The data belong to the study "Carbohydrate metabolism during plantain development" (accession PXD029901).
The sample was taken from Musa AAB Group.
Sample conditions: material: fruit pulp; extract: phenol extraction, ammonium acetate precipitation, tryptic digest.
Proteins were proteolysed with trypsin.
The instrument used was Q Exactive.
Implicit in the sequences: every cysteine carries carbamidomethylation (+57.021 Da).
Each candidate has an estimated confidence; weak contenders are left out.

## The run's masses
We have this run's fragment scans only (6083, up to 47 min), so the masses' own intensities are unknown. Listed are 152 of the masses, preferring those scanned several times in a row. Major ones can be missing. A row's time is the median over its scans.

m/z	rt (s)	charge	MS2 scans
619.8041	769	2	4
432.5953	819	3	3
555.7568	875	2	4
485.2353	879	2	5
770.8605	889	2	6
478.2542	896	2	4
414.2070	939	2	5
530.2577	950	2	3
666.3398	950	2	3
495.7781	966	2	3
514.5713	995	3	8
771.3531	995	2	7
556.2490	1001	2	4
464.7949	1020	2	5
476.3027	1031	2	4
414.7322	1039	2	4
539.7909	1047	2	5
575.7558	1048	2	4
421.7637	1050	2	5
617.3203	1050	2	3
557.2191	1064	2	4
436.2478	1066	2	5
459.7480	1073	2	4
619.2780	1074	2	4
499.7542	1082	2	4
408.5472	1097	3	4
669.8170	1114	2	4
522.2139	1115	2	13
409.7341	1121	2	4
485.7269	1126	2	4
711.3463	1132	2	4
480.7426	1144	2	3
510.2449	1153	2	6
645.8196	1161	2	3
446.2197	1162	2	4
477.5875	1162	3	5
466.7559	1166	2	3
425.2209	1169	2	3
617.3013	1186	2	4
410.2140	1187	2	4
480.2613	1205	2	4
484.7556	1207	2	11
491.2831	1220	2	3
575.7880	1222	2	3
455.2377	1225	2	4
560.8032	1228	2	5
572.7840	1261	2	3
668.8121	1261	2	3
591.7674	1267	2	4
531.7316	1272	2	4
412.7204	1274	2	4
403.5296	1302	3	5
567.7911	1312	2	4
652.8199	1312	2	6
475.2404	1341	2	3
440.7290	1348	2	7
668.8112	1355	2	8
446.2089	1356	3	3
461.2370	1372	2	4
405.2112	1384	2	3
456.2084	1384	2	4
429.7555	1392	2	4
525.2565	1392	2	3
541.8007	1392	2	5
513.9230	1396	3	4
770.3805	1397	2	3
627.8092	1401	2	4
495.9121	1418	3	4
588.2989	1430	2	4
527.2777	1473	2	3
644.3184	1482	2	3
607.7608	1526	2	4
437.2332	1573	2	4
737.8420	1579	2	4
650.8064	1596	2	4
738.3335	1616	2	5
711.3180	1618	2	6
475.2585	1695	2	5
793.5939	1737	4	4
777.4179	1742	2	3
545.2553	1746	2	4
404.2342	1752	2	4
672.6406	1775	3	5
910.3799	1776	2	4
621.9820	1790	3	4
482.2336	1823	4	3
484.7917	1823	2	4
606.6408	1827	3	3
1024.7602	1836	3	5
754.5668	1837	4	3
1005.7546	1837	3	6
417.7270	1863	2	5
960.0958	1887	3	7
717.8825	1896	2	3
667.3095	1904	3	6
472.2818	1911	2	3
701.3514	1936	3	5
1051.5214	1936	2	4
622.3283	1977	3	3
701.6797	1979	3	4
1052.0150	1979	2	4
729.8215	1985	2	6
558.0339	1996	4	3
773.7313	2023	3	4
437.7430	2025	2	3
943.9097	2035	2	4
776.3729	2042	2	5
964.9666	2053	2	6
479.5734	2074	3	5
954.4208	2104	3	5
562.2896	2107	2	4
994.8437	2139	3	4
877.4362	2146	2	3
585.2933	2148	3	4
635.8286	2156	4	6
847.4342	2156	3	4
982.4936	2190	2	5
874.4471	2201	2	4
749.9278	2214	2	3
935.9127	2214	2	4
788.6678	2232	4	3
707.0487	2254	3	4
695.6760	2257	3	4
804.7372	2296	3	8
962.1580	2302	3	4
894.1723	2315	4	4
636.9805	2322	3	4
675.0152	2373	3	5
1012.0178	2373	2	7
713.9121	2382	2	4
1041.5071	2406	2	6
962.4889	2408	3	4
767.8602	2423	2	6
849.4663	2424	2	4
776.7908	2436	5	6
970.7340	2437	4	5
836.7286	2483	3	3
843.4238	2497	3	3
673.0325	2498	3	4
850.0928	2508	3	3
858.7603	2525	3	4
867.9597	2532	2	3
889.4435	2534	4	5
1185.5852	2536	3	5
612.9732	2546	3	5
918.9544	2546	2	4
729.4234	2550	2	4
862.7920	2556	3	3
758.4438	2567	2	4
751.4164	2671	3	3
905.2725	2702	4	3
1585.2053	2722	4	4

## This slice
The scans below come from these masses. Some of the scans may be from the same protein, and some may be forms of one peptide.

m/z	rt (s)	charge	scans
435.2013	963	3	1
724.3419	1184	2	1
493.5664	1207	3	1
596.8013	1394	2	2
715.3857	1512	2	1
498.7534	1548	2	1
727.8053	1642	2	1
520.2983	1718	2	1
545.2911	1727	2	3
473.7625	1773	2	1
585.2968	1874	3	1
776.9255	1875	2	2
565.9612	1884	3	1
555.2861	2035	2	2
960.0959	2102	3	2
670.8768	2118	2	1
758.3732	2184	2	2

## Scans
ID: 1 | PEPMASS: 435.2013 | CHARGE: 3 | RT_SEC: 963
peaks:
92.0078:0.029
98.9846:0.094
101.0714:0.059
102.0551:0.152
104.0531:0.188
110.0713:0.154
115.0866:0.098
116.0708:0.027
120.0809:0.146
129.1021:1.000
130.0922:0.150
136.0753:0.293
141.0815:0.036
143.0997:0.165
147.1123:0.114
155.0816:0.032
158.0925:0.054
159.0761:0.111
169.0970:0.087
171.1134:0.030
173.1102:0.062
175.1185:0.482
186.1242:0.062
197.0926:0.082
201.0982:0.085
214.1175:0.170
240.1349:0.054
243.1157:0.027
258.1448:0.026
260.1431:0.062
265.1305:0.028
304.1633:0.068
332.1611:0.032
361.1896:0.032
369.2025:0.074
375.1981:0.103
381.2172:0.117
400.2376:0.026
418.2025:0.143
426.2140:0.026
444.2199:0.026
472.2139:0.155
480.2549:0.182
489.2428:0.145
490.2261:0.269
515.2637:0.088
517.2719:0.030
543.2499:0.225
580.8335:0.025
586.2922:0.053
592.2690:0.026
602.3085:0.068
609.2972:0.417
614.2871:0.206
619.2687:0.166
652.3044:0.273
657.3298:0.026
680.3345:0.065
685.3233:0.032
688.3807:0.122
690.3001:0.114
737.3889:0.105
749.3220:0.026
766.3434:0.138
Leading candidate: RGEEAAAEDAER
How sure: almost certain
Peak identities:
mz,ion
175.1185,y1
490.2261,y4
543.2499,b5
614.2871,b6
214.1175,internal-AAA
619.2687,y5
472.2139,b4
102.0551,Imm-E
690.3001,y6
375.1981,y3
304.1633,y2
158.0925,y1-NH3
586.2922,a6
685.3233,b7
444.2199,a4
657.3298,a7

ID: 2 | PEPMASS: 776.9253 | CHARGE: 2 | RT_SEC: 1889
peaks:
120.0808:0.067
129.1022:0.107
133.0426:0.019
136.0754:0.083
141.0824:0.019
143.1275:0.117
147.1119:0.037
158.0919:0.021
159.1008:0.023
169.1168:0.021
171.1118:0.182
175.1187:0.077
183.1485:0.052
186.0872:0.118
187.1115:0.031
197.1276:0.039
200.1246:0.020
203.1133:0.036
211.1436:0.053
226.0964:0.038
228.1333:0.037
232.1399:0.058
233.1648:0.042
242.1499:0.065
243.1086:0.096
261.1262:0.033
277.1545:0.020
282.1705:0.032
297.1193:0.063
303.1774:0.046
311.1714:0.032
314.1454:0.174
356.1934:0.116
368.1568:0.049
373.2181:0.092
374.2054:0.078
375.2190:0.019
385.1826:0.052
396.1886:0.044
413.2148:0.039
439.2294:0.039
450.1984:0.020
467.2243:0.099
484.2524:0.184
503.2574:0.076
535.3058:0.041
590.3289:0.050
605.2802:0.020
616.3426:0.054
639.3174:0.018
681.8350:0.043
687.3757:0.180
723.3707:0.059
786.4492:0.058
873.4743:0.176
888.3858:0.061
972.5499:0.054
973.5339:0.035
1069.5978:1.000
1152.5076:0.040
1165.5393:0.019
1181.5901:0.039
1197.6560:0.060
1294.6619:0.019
Leading candidate: AVANQPVSVAIEAAGR
How sure: almost certain
Peak identities:
mz,ion
1069.5978,y11
484.2524,b5
171.1118,b2
687.3757,y7
873.4743,y9
314.1454,internal-ANQ
186.0872,internal-AN
356.1934,b4
467.2243,b5-NH3
243.1086,internal-NQ
175.1187,y1
503.2574,y5
242.1499,b3
1197.6560,y12
232.1399,y2
786.4492,y8
972.5499,y10
616.3426,y6
590.3289,y12-H2O 2+
303.1774,y3
535.3058,y11 2+
413.2148,internal-VANQ
439.2294,internal-NQPV
197.1276,internal-PV
158.0919,y1-NH3
1294.6619,y13-NH3

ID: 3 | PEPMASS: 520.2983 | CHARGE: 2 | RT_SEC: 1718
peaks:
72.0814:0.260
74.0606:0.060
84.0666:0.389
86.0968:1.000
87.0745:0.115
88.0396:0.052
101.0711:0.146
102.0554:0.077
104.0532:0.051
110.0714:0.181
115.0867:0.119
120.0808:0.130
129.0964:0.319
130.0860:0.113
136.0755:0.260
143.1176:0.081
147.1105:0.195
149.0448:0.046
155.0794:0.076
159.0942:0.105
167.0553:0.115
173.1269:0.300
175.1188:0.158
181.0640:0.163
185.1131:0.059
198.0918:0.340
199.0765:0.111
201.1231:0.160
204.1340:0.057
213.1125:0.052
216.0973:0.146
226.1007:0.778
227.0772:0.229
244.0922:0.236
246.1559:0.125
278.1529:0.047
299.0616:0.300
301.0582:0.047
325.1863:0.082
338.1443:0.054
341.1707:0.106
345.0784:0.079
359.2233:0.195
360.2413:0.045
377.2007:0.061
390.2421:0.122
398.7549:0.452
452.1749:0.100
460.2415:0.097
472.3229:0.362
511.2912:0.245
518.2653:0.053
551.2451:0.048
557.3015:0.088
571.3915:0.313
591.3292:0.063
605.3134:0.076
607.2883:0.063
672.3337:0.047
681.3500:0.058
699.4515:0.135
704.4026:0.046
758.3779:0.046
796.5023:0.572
Leading candidate: QDPQVLLAR
How sure: almost certain
Peak identities:
mz,ion
86.0968,Imm-L/I
796.5023,y7
398.7549,y7 2+
472.3229,y4
571.3915,y5
72.0814,Imm-V
511.2912,precursor-H2O 2+
244.0922,b2
175.1188,y1
101.0711,a1
216.0973,a2
699.4515,y6
246.1559,y2
390.2421,y7-NH3 2+
452.1749,b4-NH3
325.1863,internal-PQV
681.3500,b6
88.0396,Imm-D
551.2451,b5-NH3

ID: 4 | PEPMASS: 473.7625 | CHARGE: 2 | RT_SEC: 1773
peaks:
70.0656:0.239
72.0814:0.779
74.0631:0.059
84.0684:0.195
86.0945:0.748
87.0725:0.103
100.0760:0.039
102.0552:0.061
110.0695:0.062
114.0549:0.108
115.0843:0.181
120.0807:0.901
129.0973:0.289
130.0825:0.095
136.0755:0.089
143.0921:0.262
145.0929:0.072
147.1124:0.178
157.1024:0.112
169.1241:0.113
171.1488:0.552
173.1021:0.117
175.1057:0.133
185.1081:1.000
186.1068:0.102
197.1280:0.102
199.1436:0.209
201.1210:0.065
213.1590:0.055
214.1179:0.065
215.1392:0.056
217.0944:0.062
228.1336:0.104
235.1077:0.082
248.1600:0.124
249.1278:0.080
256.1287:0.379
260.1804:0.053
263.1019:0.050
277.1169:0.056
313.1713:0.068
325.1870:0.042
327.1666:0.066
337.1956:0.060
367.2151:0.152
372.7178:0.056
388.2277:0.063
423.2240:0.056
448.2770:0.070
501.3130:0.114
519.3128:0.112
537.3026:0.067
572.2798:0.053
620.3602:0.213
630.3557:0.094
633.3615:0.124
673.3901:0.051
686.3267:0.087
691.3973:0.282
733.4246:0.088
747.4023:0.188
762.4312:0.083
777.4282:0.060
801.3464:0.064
Leading candidate: [+42.0106]-AAAATASLTK
How sure: almost certain
Peak identities:
mz,ion
86.0945,Imm-L/I
256.1287,b3
691.3973,y7
620.3602,y6
147.1124,y1
248.1600,y2
519.3128,y5
114.0549,b1
228.1336,a3
762.4312,y8
448.2770,y4
327.1666,b4
214.1179,internal-AAA
337.1956,y7-H2O 2+
372.7178,y8-H2O 2+
673.3901,y7-H2O

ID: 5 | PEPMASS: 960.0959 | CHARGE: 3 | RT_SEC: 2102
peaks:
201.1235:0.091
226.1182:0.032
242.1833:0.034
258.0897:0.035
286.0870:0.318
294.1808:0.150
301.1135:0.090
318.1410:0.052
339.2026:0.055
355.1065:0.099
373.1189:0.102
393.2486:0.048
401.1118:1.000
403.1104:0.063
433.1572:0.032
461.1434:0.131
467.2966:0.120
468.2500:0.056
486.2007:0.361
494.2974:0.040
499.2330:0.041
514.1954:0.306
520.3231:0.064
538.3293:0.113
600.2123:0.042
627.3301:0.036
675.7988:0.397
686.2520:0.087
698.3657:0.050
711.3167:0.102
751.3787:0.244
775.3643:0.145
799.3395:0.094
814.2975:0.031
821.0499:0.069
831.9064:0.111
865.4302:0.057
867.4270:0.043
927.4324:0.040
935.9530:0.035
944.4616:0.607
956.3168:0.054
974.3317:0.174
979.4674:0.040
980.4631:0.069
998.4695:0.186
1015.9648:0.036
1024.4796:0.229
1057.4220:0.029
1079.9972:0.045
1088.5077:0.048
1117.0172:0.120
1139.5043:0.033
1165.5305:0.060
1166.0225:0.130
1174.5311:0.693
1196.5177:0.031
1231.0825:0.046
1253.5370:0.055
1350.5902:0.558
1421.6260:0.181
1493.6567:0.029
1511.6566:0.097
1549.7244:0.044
Leading candidate: no peptide assigned

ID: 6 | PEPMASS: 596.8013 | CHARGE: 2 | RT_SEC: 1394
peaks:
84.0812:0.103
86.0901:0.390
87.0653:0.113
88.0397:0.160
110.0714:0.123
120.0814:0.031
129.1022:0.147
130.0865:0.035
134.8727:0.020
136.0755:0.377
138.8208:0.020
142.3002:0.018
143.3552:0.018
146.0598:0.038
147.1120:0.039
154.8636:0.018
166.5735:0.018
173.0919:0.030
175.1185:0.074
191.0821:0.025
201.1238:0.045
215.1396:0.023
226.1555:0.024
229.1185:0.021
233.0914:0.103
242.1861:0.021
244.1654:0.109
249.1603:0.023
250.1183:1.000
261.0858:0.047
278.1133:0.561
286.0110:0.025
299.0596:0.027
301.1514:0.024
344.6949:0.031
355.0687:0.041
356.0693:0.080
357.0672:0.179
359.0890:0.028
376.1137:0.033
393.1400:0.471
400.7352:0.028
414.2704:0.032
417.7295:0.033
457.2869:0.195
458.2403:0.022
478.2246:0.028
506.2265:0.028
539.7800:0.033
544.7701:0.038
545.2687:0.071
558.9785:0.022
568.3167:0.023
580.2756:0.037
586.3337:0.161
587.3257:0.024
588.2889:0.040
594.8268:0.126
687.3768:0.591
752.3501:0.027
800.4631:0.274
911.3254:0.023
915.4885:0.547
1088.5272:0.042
Leading candidate: NYDITEGRPK
How sure: almost certain
Peak identities:
mz,ion
250.1183,a2
687.3768,y6
278.1133,b2
915.4885,y8
393.1400,b3
136.0755,Imm-Y
800.4631,y7
457.2869,y4
586.3337,y5
88.0397,Imm-D
129.1022,y1-H2O
244.1654,y2
84.0812,Imm-K-NH3
261.0858,b2-NH3
201.1238,internal-DI-CO
588.2889,precursor-NH3 2+
147.1120,y1
130.0865,y1-NH3
376.1137,b3-NH3
539.7800,y9 2+
400.7352,y7 2+
506.2265,b4
226.1555,y2-H2O
568.3167,y5-H2O
215.1396,internal-IT
229.1185,internal-DI

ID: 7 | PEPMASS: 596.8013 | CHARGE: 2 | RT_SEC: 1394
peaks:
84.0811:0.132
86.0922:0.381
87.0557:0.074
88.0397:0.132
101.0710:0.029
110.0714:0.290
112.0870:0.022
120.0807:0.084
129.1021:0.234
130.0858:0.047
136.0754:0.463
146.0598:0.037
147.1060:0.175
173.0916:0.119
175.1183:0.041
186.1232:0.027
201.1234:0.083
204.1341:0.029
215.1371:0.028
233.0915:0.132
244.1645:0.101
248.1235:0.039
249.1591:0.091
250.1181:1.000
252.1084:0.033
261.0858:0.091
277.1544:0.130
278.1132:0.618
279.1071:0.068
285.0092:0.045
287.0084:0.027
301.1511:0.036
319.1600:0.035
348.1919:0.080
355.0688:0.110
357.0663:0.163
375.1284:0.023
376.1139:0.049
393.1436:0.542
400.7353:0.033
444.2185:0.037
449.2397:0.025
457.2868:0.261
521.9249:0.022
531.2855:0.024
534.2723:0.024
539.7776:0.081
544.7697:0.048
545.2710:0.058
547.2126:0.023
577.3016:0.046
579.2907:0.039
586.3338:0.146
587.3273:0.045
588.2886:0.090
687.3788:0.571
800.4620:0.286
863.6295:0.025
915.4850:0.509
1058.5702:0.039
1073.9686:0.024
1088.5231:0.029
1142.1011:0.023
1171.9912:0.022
The same precursor as scan 6 and at about the same time. Recurring here: scan 6's y2, y4, y5, y6, y7, y7 2+, y8 and y9 2+.
Leading candidate: NYDITEGRPK
How sure: almost certain
Peak identities:
mz,ion
250.1181,a2
278.1132,b2
687.3788,y6
393.1436,b3
915.4850,y8
136.0754,Imm-Y
800.4620,y7
457.2868,y4
129.1021,y1-H2O
586.3338,y5
88.0397,Imm-D
84.0811,Imm-K-NH3
244.1645,y2
261.0858,b2-NH3
588.2886,precursor-NH3 2+
539.7776,y9 2+
87.0557,a1
376.1139,b3-NH3
130.0858,y1-NH3
444.2185,internal-TEGR
400.7353,y7 2+
215.1371,internal-IT
449.2397,y8-H2O 2+
375.1284,b3-H2O
112.0870,Imm-R-NH3

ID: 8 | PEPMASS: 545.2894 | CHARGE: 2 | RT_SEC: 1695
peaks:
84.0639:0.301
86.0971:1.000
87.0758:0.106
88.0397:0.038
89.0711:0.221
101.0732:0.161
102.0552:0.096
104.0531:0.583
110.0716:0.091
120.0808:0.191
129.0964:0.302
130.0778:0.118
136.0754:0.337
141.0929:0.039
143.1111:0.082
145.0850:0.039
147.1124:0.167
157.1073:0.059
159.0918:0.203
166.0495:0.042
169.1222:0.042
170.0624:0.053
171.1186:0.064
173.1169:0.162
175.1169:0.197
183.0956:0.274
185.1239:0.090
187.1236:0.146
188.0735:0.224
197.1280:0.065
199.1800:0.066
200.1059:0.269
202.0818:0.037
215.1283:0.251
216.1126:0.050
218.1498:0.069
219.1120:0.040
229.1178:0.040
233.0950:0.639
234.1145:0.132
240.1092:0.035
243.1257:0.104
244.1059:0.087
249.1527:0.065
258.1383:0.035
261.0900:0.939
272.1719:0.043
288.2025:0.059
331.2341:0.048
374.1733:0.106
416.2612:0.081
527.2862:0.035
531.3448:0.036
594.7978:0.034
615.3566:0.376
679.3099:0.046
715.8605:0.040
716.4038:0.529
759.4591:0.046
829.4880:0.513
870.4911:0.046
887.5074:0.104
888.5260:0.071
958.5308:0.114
Leading candidate: MELTAQQLR
How sure: almost certain
Peak identities:
mz,ion
86.0971,Imm-L/I
261.0900,b2
233.0950,a2
104.0531,Imm-M
716.4038,y6
829.4880,y7
615.3566,y5
175.1169,y1
958.5308,y8
374.1733,b3
102.0552,Imm-E
416.2612,y3
288.2025,y2
157.1073,y1-H2O

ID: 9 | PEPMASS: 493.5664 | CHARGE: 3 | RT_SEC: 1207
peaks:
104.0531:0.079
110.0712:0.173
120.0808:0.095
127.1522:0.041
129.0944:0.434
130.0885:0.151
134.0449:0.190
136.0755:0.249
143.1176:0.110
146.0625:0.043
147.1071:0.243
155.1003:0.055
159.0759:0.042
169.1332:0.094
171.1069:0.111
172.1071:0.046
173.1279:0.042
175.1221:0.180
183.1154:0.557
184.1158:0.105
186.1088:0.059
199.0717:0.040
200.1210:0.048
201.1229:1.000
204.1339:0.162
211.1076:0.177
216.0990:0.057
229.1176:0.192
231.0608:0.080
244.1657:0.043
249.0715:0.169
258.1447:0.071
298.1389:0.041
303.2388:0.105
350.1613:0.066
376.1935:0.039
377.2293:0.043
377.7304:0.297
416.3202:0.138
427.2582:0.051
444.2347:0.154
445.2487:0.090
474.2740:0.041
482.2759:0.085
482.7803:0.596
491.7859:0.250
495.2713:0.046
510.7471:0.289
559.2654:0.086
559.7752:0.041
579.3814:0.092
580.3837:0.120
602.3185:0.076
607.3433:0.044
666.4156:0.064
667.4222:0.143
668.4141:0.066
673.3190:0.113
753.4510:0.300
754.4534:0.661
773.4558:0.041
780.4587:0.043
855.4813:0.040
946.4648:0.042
Leading candidate: RKADEAPHDPIDD
How sure: highly likely
Peak identities:
mz,ion
510.7471,b9 2+
134.0449,y1
110.0712,Imm-H
249.0715,y2
673.3190,b12 2+
559.2654,b10 2+
231.0608,y2-H2O
376.1935,b7-NH3 2+

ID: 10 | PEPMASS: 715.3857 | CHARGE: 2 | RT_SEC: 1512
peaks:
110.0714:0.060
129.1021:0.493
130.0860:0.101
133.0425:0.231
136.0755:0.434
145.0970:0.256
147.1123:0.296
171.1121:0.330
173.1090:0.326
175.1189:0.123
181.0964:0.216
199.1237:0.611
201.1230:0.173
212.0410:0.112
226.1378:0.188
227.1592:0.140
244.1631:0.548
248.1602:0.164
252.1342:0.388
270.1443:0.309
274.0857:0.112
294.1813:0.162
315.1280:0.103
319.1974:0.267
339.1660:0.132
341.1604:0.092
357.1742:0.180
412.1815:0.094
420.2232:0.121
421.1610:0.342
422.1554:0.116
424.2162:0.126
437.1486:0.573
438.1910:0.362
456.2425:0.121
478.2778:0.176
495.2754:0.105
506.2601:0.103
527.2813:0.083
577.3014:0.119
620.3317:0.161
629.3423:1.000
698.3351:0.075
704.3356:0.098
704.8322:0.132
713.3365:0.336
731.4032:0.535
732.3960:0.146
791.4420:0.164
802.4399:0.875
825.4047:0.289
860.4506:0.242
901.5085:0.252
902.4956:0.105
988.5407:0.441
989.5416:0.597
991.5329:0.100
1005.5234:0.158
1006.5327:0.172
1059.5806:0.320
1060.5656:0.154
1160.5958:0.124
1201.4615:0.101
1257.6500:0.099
Leading candidate: TAPTASVAGNAAVATK
How sure: almost certain
Peak identities:
mz,ion
629.3423,y14 2+
802.4399,y9
731.4032,y8
129.1021,y1-H2O
988.5407,y11
252.1342,b3-H2O
1059.5806,y12
270.1443,b3
147.1123,y1
319.1974,y3
145.0970,a2
901.5085,y10
357.1742,internal-PTAS
248.1602,y2
620.3317,y14-H2O 2+
424.2162,b5-H2O
456.2425,internal-PTASV
130.0860,y1-NH3
527.2813,internal-PTASVA

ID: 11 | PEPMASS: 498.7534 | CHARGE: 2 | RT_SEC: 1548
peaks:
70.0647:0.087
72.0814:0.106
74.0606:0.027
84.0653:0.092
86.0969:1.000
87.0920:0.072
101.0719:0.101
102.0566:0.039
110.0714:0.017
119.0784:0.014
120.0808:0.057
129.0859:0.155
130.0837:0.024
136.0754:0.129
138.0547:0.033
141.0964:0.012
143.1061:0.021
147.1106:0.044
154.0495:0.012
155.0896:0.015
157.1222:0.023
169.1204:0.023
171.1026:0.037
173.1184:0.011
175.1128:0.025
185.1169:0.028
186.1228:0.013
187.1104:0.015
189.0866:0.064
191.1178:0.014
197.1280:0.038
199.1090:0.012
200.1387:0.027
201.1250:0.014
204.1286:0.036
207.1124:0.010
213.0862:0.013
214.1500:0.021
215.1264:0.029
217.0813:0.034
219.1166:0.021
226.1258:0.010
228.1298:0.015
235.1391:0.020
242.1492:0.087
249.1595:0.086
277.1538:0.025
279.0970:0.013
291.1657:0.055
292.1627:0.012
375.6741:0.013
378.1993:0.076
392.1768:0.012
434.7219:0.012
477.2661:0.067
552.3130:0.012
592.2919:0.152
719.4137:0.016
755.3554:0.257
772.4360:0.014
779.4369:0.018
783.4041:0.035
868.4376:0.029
Leading candidate: GAIYDVSSGK
How sure: almost certain
Peak identities:
mz,ion
86.0969,Imm-L/I
755.3554,y7
592.2919,y6
136.0754,Imm-Y
72.0814,Imm-V
101.0719,a2
242.1492,b3
249.1595,internal-IY-CO
378.1993,y4
477.2661,y5
291.1657,y3
147.1106,y1
868.4376,y8
277.1538,internal-IY
130.0837,y1-NH3
186.1228,y2-H2O
279.0970,internal-YD
434.7219,y8 2+

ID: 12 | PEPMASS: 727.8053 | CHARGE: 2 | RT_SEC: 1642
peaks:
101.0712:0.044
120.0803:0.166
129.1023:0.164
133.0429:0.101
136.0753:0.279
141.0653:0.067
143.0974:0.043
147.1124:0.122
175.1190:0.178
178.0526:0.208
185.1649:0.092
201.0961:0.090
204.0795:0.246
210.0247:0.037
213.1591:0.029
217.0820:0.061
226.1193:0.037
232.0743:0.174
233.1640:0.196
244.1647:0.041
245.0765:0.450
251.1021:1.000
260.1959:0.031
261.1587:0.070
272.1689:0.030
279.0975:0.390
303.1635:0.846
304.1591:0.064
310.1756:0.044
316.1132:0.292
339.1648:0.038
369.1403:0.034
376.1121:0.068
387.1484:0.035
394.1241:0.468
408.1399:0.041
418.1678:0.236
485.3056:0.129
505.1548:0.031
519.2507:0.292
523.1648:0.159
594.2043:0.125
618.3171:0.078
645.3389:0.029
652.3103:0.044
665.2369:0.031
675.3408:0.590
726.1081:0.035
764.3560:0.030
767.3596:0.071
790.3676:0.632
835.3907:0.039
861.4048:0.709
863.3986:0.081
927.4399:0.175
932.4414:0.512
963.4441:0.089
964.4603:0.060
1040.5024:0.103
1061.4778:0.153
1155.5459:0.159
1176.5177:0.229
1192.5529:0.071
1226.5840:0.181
Leading candidate: DYDEAADGVTDQR
How sure: almost certain
Peak identities:
mz,ion
251.1021,a2
861.4048,y8
790.3676,y7
675.3408,y6
932.4414,y9
394.1241,b3
245.0765,internal-DE
279.0975,b2
316.1132,internal-DEA
519.2507,y4
136.0753,Imm-Y
1176.5177,y11
175.1190,y1
523.1648,b4
1061.4778,y10
594.2043,b5
618.3171,y5
376.1121,b3-H2O
217.0820,internal-TD
101.0712,Imm-Q
408.1399,internal-YDE
387.1484,internal-DEAA
505.1548,b4-H2O
665.2369,b6

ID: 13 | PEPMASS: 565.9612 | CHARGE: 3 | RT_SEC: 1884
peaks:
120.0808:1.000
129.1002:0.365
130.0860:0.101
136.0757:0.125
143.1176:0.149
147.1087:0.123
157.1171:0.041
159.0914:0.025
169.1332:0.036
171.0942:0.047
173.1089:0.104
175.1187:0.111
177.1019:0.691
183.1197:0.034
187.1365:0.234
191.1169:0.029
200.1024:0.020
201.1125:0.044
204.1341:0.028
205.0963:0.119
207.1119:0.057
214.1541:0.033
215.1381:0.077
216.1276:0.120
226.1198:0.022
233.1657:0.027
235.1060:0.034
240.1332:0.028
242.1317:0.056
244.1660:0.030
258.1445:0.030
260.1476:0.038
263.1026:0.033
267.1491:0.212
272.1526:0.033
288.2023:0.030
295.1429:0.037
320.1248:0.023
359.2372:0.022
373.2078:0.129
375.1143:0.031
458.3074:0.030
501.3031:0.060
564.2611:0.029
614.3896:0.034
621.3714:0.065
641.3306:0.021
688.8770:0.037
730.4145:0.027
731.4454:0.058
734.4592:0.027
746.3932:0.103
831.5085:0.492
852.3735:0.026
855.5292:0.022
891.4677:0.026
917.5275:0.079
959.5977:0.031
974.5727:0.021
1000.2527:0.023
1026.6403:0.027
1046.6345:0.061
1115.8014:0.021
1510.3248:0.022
Leading candidate: GFDGSDASKPIYVAIR
How sure: almost certain
Peak identities:
mz,ion
120.0808,Imm-F
177.1019,a2
831.5085,y7
136.0757,Imm-Y
205.0963,b2
175.1187,y1
746.3932,y14 2+
621.3714,y5
1046.6345,y9
688.8770,y13 2+
235.1060,internal-FD-CO
263.1026,internal-FD
959.5977,y8
375.1143,internal-DGSD
458.3074,y4
288.2023,y2
734.4592,y6
320.1248,b3
359.2372,y3

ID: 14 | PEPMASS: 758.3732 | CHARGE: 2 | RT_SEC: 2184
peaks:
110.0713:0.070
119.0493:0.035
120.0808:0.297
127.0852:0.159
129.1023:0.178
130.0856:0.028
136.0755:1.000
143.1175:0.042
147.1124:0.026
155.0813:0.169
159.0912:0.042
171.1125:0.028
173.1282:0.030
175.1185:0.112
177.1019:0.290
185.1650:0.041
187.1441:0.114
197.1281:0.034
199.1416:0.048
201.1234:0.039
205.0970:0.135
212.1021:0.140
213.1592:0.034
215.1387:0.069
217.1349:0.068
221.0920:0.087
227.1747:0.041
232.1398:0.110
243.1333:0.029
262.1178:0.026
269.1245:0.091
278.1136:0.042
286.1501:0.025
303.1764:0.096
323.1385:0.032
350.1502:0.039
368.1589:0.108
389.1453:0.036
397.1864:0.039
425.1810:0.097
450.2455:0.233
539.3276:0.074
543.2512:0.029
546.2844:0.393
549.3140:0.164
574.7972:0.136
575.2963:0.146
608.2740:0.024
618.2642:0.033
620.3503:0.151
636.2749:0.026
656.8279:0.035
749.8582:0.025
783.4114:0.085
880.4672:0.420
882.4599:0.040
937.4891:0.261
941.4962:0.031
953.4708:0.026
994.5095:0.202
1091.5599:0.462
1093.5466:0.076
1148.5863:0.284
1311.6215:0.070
Leading candidate: GFYGPGGPYAVFAGR
How sure: almost certain
Peak identities:
mz,ion
136.0755,Imm-Y
1091.5599,y11
880.4672,y8
546.2844,y11 2+
120.0808,Imm-F
177.1019,a2
1148.5863,y12
937.4891,y9
450.2455,y4
994.5095,y10
155.0813,internal-GP
549.3140,y5
127.0852,internal-GP-CO
620.3503,y6
575.2963,y12 2+ isotope
212.1021,internal-GPG
574.7972,y12 2+
205.0970,b2
175.1185,y1
232.1398,y2
368.1589,b3
425.1810,b4
303.1764,y3
269.1245,internal-GPGG
221.0920,internal-YG
783.4114,y7
143.1175,internal-AV-CO
350.1502,b3-H2O
397.1864,a4
618.2642,b7-H2O
543.2512,internal-PGGPYA
171.1125,internal-AV
636.2749,b7
749.8582,precursor-NH3 2+
286.1501,y3-NH3

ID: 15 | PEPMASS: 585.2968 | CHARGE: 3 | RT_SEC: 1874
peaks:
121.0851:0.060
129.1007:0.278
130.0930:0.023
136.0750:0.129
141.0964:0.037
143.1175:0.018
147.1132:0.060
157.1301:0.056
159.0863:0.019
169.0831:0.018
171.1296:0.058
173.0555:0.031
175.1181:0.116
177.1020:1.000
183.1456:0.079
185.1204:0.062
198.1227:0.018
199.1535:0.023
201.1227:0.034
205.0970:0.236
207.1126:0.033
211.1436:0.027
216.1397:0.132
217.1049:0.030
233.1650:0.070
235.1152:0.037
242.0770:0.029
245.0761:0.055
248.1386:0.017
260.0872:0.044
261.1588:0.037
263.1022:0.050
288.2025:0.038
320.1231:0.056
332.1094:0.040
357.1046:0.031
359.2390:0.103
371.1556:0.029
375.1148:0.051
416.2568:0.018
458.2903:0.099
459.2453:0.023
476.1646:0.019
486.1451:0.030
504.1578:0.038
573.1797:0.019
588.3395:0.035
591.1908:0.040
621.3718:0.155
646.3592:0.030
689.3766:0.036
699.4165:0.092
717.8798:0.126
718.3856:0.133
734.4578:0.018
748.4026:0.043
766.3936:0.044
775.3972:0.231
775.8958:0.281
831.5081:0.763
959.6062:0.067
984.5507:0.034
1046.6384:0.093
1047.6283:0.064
Leading candidate: GFDGSDESKPIYVAIR
How sure: almost certain
Peak identities:
mz,ion
177.1020,a2
831.5081,y7
775.8958,y14 2+ isotope
205.0970,b2
775.3972,y14 2+
621.3718,y5
718.3856,y13 2+ isotope
136.0750,Imm-Y
717.8798,y13 2+
175.1181,y1
359.2390,y3
1046.6384,y9
959.6062,y8
320.1231,b3
245.0761,internal-DE
375.1148,internal-DGSD
263.1022,internal-FD
260.0872,internal-DGS
766.3936,y14-H2O 2+
332.1094,internal-SDE
288.2025,y2
689.3766,y12 2+
588.3395,y10 2+
173.0555,internal-DG
242.0770,internal-DGS-H2O
211.1436,internal-PI
416.2568,y7 2+
734.4578,y6

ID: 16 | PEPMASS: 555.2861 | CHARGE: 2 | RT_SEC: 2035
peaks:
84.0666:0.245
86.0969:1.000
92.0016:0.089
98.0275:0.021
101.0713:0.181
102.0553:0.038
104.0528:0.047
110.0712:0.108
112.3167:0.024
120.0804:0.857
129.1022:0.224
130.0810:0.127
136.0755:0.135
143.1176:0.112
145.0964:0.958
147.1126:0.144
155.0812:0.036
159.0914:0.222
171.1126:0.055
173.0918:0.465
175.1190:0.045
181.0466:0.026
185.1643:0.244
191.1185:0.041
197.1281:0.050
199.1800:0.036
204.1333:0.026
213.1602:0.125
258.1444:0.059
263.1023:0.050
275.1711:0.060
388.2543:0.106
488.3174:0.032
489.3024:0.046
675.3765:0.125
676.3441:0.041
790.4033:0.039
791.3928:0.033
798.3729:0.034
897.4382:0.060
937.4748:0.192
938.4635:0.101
Leading candidate: TAFDWTLQK
How sure: almost certain
Peak identities:
mz,ion
86.0969,Imm-L/I
145.0964,a2
120.0804,Imm-F
173.0918,b2
129.1022,y1-H2O
159.0914,Imm-W
937.4748,y7
101.0713,Imm-Q
147.1126,y1
675.3765,y5
388.2543,y3
275.1711,y2
258.1444,y2-NH3
263.1023,internal-FD
489.3024,y4
790.4033,y6
155.0812,b2-H2O

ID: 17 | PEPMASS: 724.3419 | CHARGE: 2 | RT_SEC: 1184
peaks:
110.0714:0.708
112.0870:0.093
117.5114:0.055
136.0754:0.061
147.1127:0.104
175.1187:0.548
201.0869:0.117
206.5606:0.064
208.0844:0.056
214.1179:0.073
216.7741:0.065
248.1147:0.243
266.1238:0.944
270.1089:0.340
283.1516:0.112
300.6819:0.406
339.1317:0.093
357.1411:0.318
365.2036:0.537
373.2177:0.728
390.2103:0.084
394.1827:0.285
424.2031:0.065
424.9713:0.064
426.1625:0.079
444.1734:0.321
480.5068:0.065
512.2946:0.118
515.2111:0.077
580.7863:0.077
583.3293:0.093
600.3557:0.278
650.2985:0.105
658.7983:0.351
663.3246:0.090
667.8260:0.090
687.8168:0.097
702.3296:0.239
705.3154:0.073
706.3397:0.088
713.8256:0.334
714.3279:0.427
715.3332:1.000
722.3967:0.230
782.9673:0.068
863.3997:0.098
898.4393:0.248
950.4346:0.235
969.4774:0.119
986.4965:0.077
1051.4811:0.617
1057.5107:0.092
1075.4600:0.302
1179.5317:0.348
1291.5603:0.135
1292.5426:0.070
Leading candidate: [+42.0106]-ASSSSAGEEARPTR
How sure: highly likely
Peak identities:
mz,ion
715.3332,precursor-H2O 2+
373.2177,y3
175.1187,y1
270.1089,b3-H2O
444.1734,b5-H2O
357.1411,b4-H2O
1075.4600,b11
600.3557,y5
898.4393,y8-NH3
969.4774,y9-NH3
512.2946,y4-NH3
201.0869,b2
583.3293,y5-NH3
112.0870,Imm-R-NH3
667.8260,y13 2+
580.7863,y11 2+
986.4965,y9
515.2111,b6-H2O

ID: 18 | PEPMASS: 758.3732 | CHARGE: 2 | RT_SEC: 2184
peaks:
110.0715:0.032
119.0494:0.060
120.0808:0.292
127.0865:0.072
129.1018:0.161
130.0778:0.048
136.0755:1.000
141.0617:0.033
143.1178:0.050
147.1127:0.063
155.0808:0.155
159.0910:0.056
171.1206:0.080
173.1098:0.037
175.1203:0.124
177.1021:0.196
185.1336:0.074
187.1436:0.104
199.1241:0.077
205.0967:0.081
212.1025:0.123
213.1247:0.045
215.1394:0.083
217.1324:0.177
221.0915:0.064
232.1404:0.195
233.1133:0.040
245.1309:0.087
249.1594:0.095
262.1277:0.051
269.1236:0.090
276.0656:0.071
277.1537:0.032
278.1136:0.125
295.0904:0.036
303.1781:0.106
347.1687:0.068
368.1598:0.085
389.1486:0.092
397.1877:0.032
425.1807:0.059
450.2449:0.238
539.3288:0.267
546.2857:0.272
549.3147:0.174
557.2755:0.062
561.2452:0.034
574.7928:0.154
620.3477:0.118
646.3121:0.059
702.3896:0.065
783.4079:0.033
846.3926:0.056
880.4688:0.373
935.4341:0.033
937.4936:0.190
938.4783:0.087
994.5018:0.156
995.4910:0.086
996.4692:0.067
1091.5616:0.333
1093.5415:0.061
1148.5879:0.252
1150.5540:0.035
Same precursor as scan 14 and at about the same time. Shared peaks include scan 14's y7, y8, y9, y10, y11, y11 2+, y12 and y12 2+.
Leading candidate: GFYGPGGPYAVFAGR
How sure: almost certain
Peak identities:
mz,ion
136.0755,Imm-Y
880.4688,y8
1091.5616,y11
120.0808,Imm-F
546.2857,y11 2+
1148.5879,y12
450.2449,y4
177.1021,a2
232.1404,y2
937.4936,y9
549.3147,y5
994.5018,y10
155.0808,internal-GP
574.7928,y12 2+
175.1203,y1
212.1025,internal-GPG
620.3477,y6
303.1781,y3
269.1236,internal-GPGG
368.1598,b3
205.0967,b2
127.0865,internal-GP-CO
221.0915,internal-YG
425.1807,b4
561.2452,b6-H2O
783.4079,y7
397.1877,a4

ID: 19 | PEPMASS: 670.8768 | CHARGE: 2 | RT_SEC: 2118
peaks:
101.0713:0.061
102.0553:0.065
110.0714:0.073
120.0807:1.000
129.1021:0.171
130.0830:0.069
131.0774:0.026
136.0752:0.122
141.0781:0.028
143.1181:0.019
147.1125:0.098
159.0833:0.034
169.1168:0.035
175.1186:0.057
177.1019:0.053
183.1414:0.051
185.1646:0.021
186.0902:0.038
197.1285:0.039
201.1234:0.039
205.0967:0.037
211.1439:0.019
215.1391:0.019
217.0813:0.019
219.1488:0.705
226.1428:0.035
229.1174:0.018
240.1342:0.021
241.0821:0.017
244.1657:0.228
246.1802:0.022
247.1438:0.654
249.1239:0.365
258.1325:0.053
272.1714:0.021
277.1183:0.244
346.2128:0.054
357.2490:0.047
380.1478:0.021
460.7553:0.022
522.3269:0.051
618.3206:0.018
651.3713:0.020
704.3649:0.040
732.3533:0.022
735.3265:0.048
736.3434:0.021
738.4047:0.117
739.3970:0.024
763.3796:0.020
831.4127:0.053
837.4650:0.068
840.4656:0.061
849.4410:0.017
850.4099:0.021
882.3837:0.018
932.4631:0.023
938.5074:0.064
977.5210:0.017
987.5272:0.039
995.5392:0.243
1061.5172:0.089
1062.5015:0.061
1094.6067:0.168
Leading candidate: VFVGTVSEYLVK
How sure: almost certain
Peak identities:
mz,ion
120.0807,Imm-F
219.1488,a2
247.1438,b2
995.5392,y9
129.1021,y1-H2O
1094.6067,y10
136.0752,Imm-Y
738.4047,y6
147.1125,y1
837.4650,y7
102.0553,Imm-E
938.5074,y8
346.2128,b3
522.3269,y4
201.1234,internal-TV
460.7553,y8-H2O 2+
246.1802,y2
380.1478,internal-SEY
651.3713,y5
217.0813,internal-SE
977.5210,y9-H2O

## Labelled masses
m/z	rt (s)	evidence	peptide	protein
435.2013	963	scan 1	RGEEAAAEDAER	Uncharacterized protein (A0A804JBK5)
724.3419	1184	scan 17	[+42.0106]-ASSSSAGEEARPTR	(wild Malaysian banana) hypothetical protein (A0A804HWE8)
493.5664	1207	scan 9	RKADEAPHDPIDD	(wild Malaysian banana) hypothetical protein (A0A804HWE8)
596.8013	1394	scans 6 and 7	NYDITEGRPK	a variant or close relative of (wild Malaysian banana) hypothetical protein (A0A8D6ZLL5)
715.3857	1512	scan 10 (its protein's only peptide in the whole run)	TAPTASVAGNAAVATK	(wild Malaysian banana) hypothetical protein (A0A804KPG5) (rests on one peptide)
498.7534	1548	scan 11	GAIYDVSSGK	(wild Malaysian banana) hypothetical protein (A0A804JD07)
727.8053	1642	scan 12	DYDEAADGVTDQR	Uncharacterized protein (A0A804JBK5)
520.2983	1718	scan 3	QDPQVLLAR	(wild Malaysian banana) hypothetical protein (A0A8D6ZLL5)
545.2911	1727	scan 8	MELTAQQLR	(wild Malaysian banana) hypothetical protein (A0A804JD07)
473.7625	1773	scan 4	[+42.0106]-AAAATASLTK	(wild Malaysian banana) hypothetical protein (A0A8D6ZLL5)
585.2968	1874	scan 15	GFDGSDESKPIYVAIR	(wild Malaysian banana) hypothetical protein (A0A804JD07)
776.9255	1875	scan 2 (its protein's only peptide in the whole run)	AVANQPVSVAIEAAGR	(wild Malaysian banana) hypothetical protein (A0A804KUK0) (rests on one peptide)
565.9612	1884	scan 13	GFDGSDASKPIYVAIR	a variant or close relative of (wild Malaysian banana) hypothetical protein (A0A804JD07)
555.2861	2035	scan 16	TAFDWTLQK	(wild Malaysian banana) hypothetical protein (A0A804HWE8)
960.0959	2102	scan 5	unknown	-
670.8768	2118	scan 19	VFVGTVSEYLVK	(wild Malaysian banana) hypothetical protein (A0A804HWE8)
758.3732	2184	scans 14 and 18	GFYGPGGPYAVFAGR	(wild Malaysian banana) hypothetical protein (A0A804JD07)

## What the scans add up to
- Scans 1 and 12: 2 peptides of Uncharacterized protein (A0A804JBK5, Musa acuminata). These scans cover residues 93-117 of its 121 residues.
- Scans 3, 4, 6 and 7: 3 peptides of (wild Malaysian banana) hypothetical protein (GSMUA_82600.1, A0A8D6ZLL5, Musa acuminata) or of its close relatives.
- Scans 8, 11, 13, 14, 15 and 18: 5 peptides of (wild Malaysian banana) hypothetical protein (GSMUA_151710.1, A0A804JD07, Musa acuminata) or of its close relatives.
- Scans 9, 16, 17 and 19: 4 peptides of (wild Malaysian banana) hypothetical protein (GSMUA_349810.1, A0A804HWE8, Musa acuminata). These scans cover residues 2-15, 37-45, 149-160 and 171-183 of its 183 residues.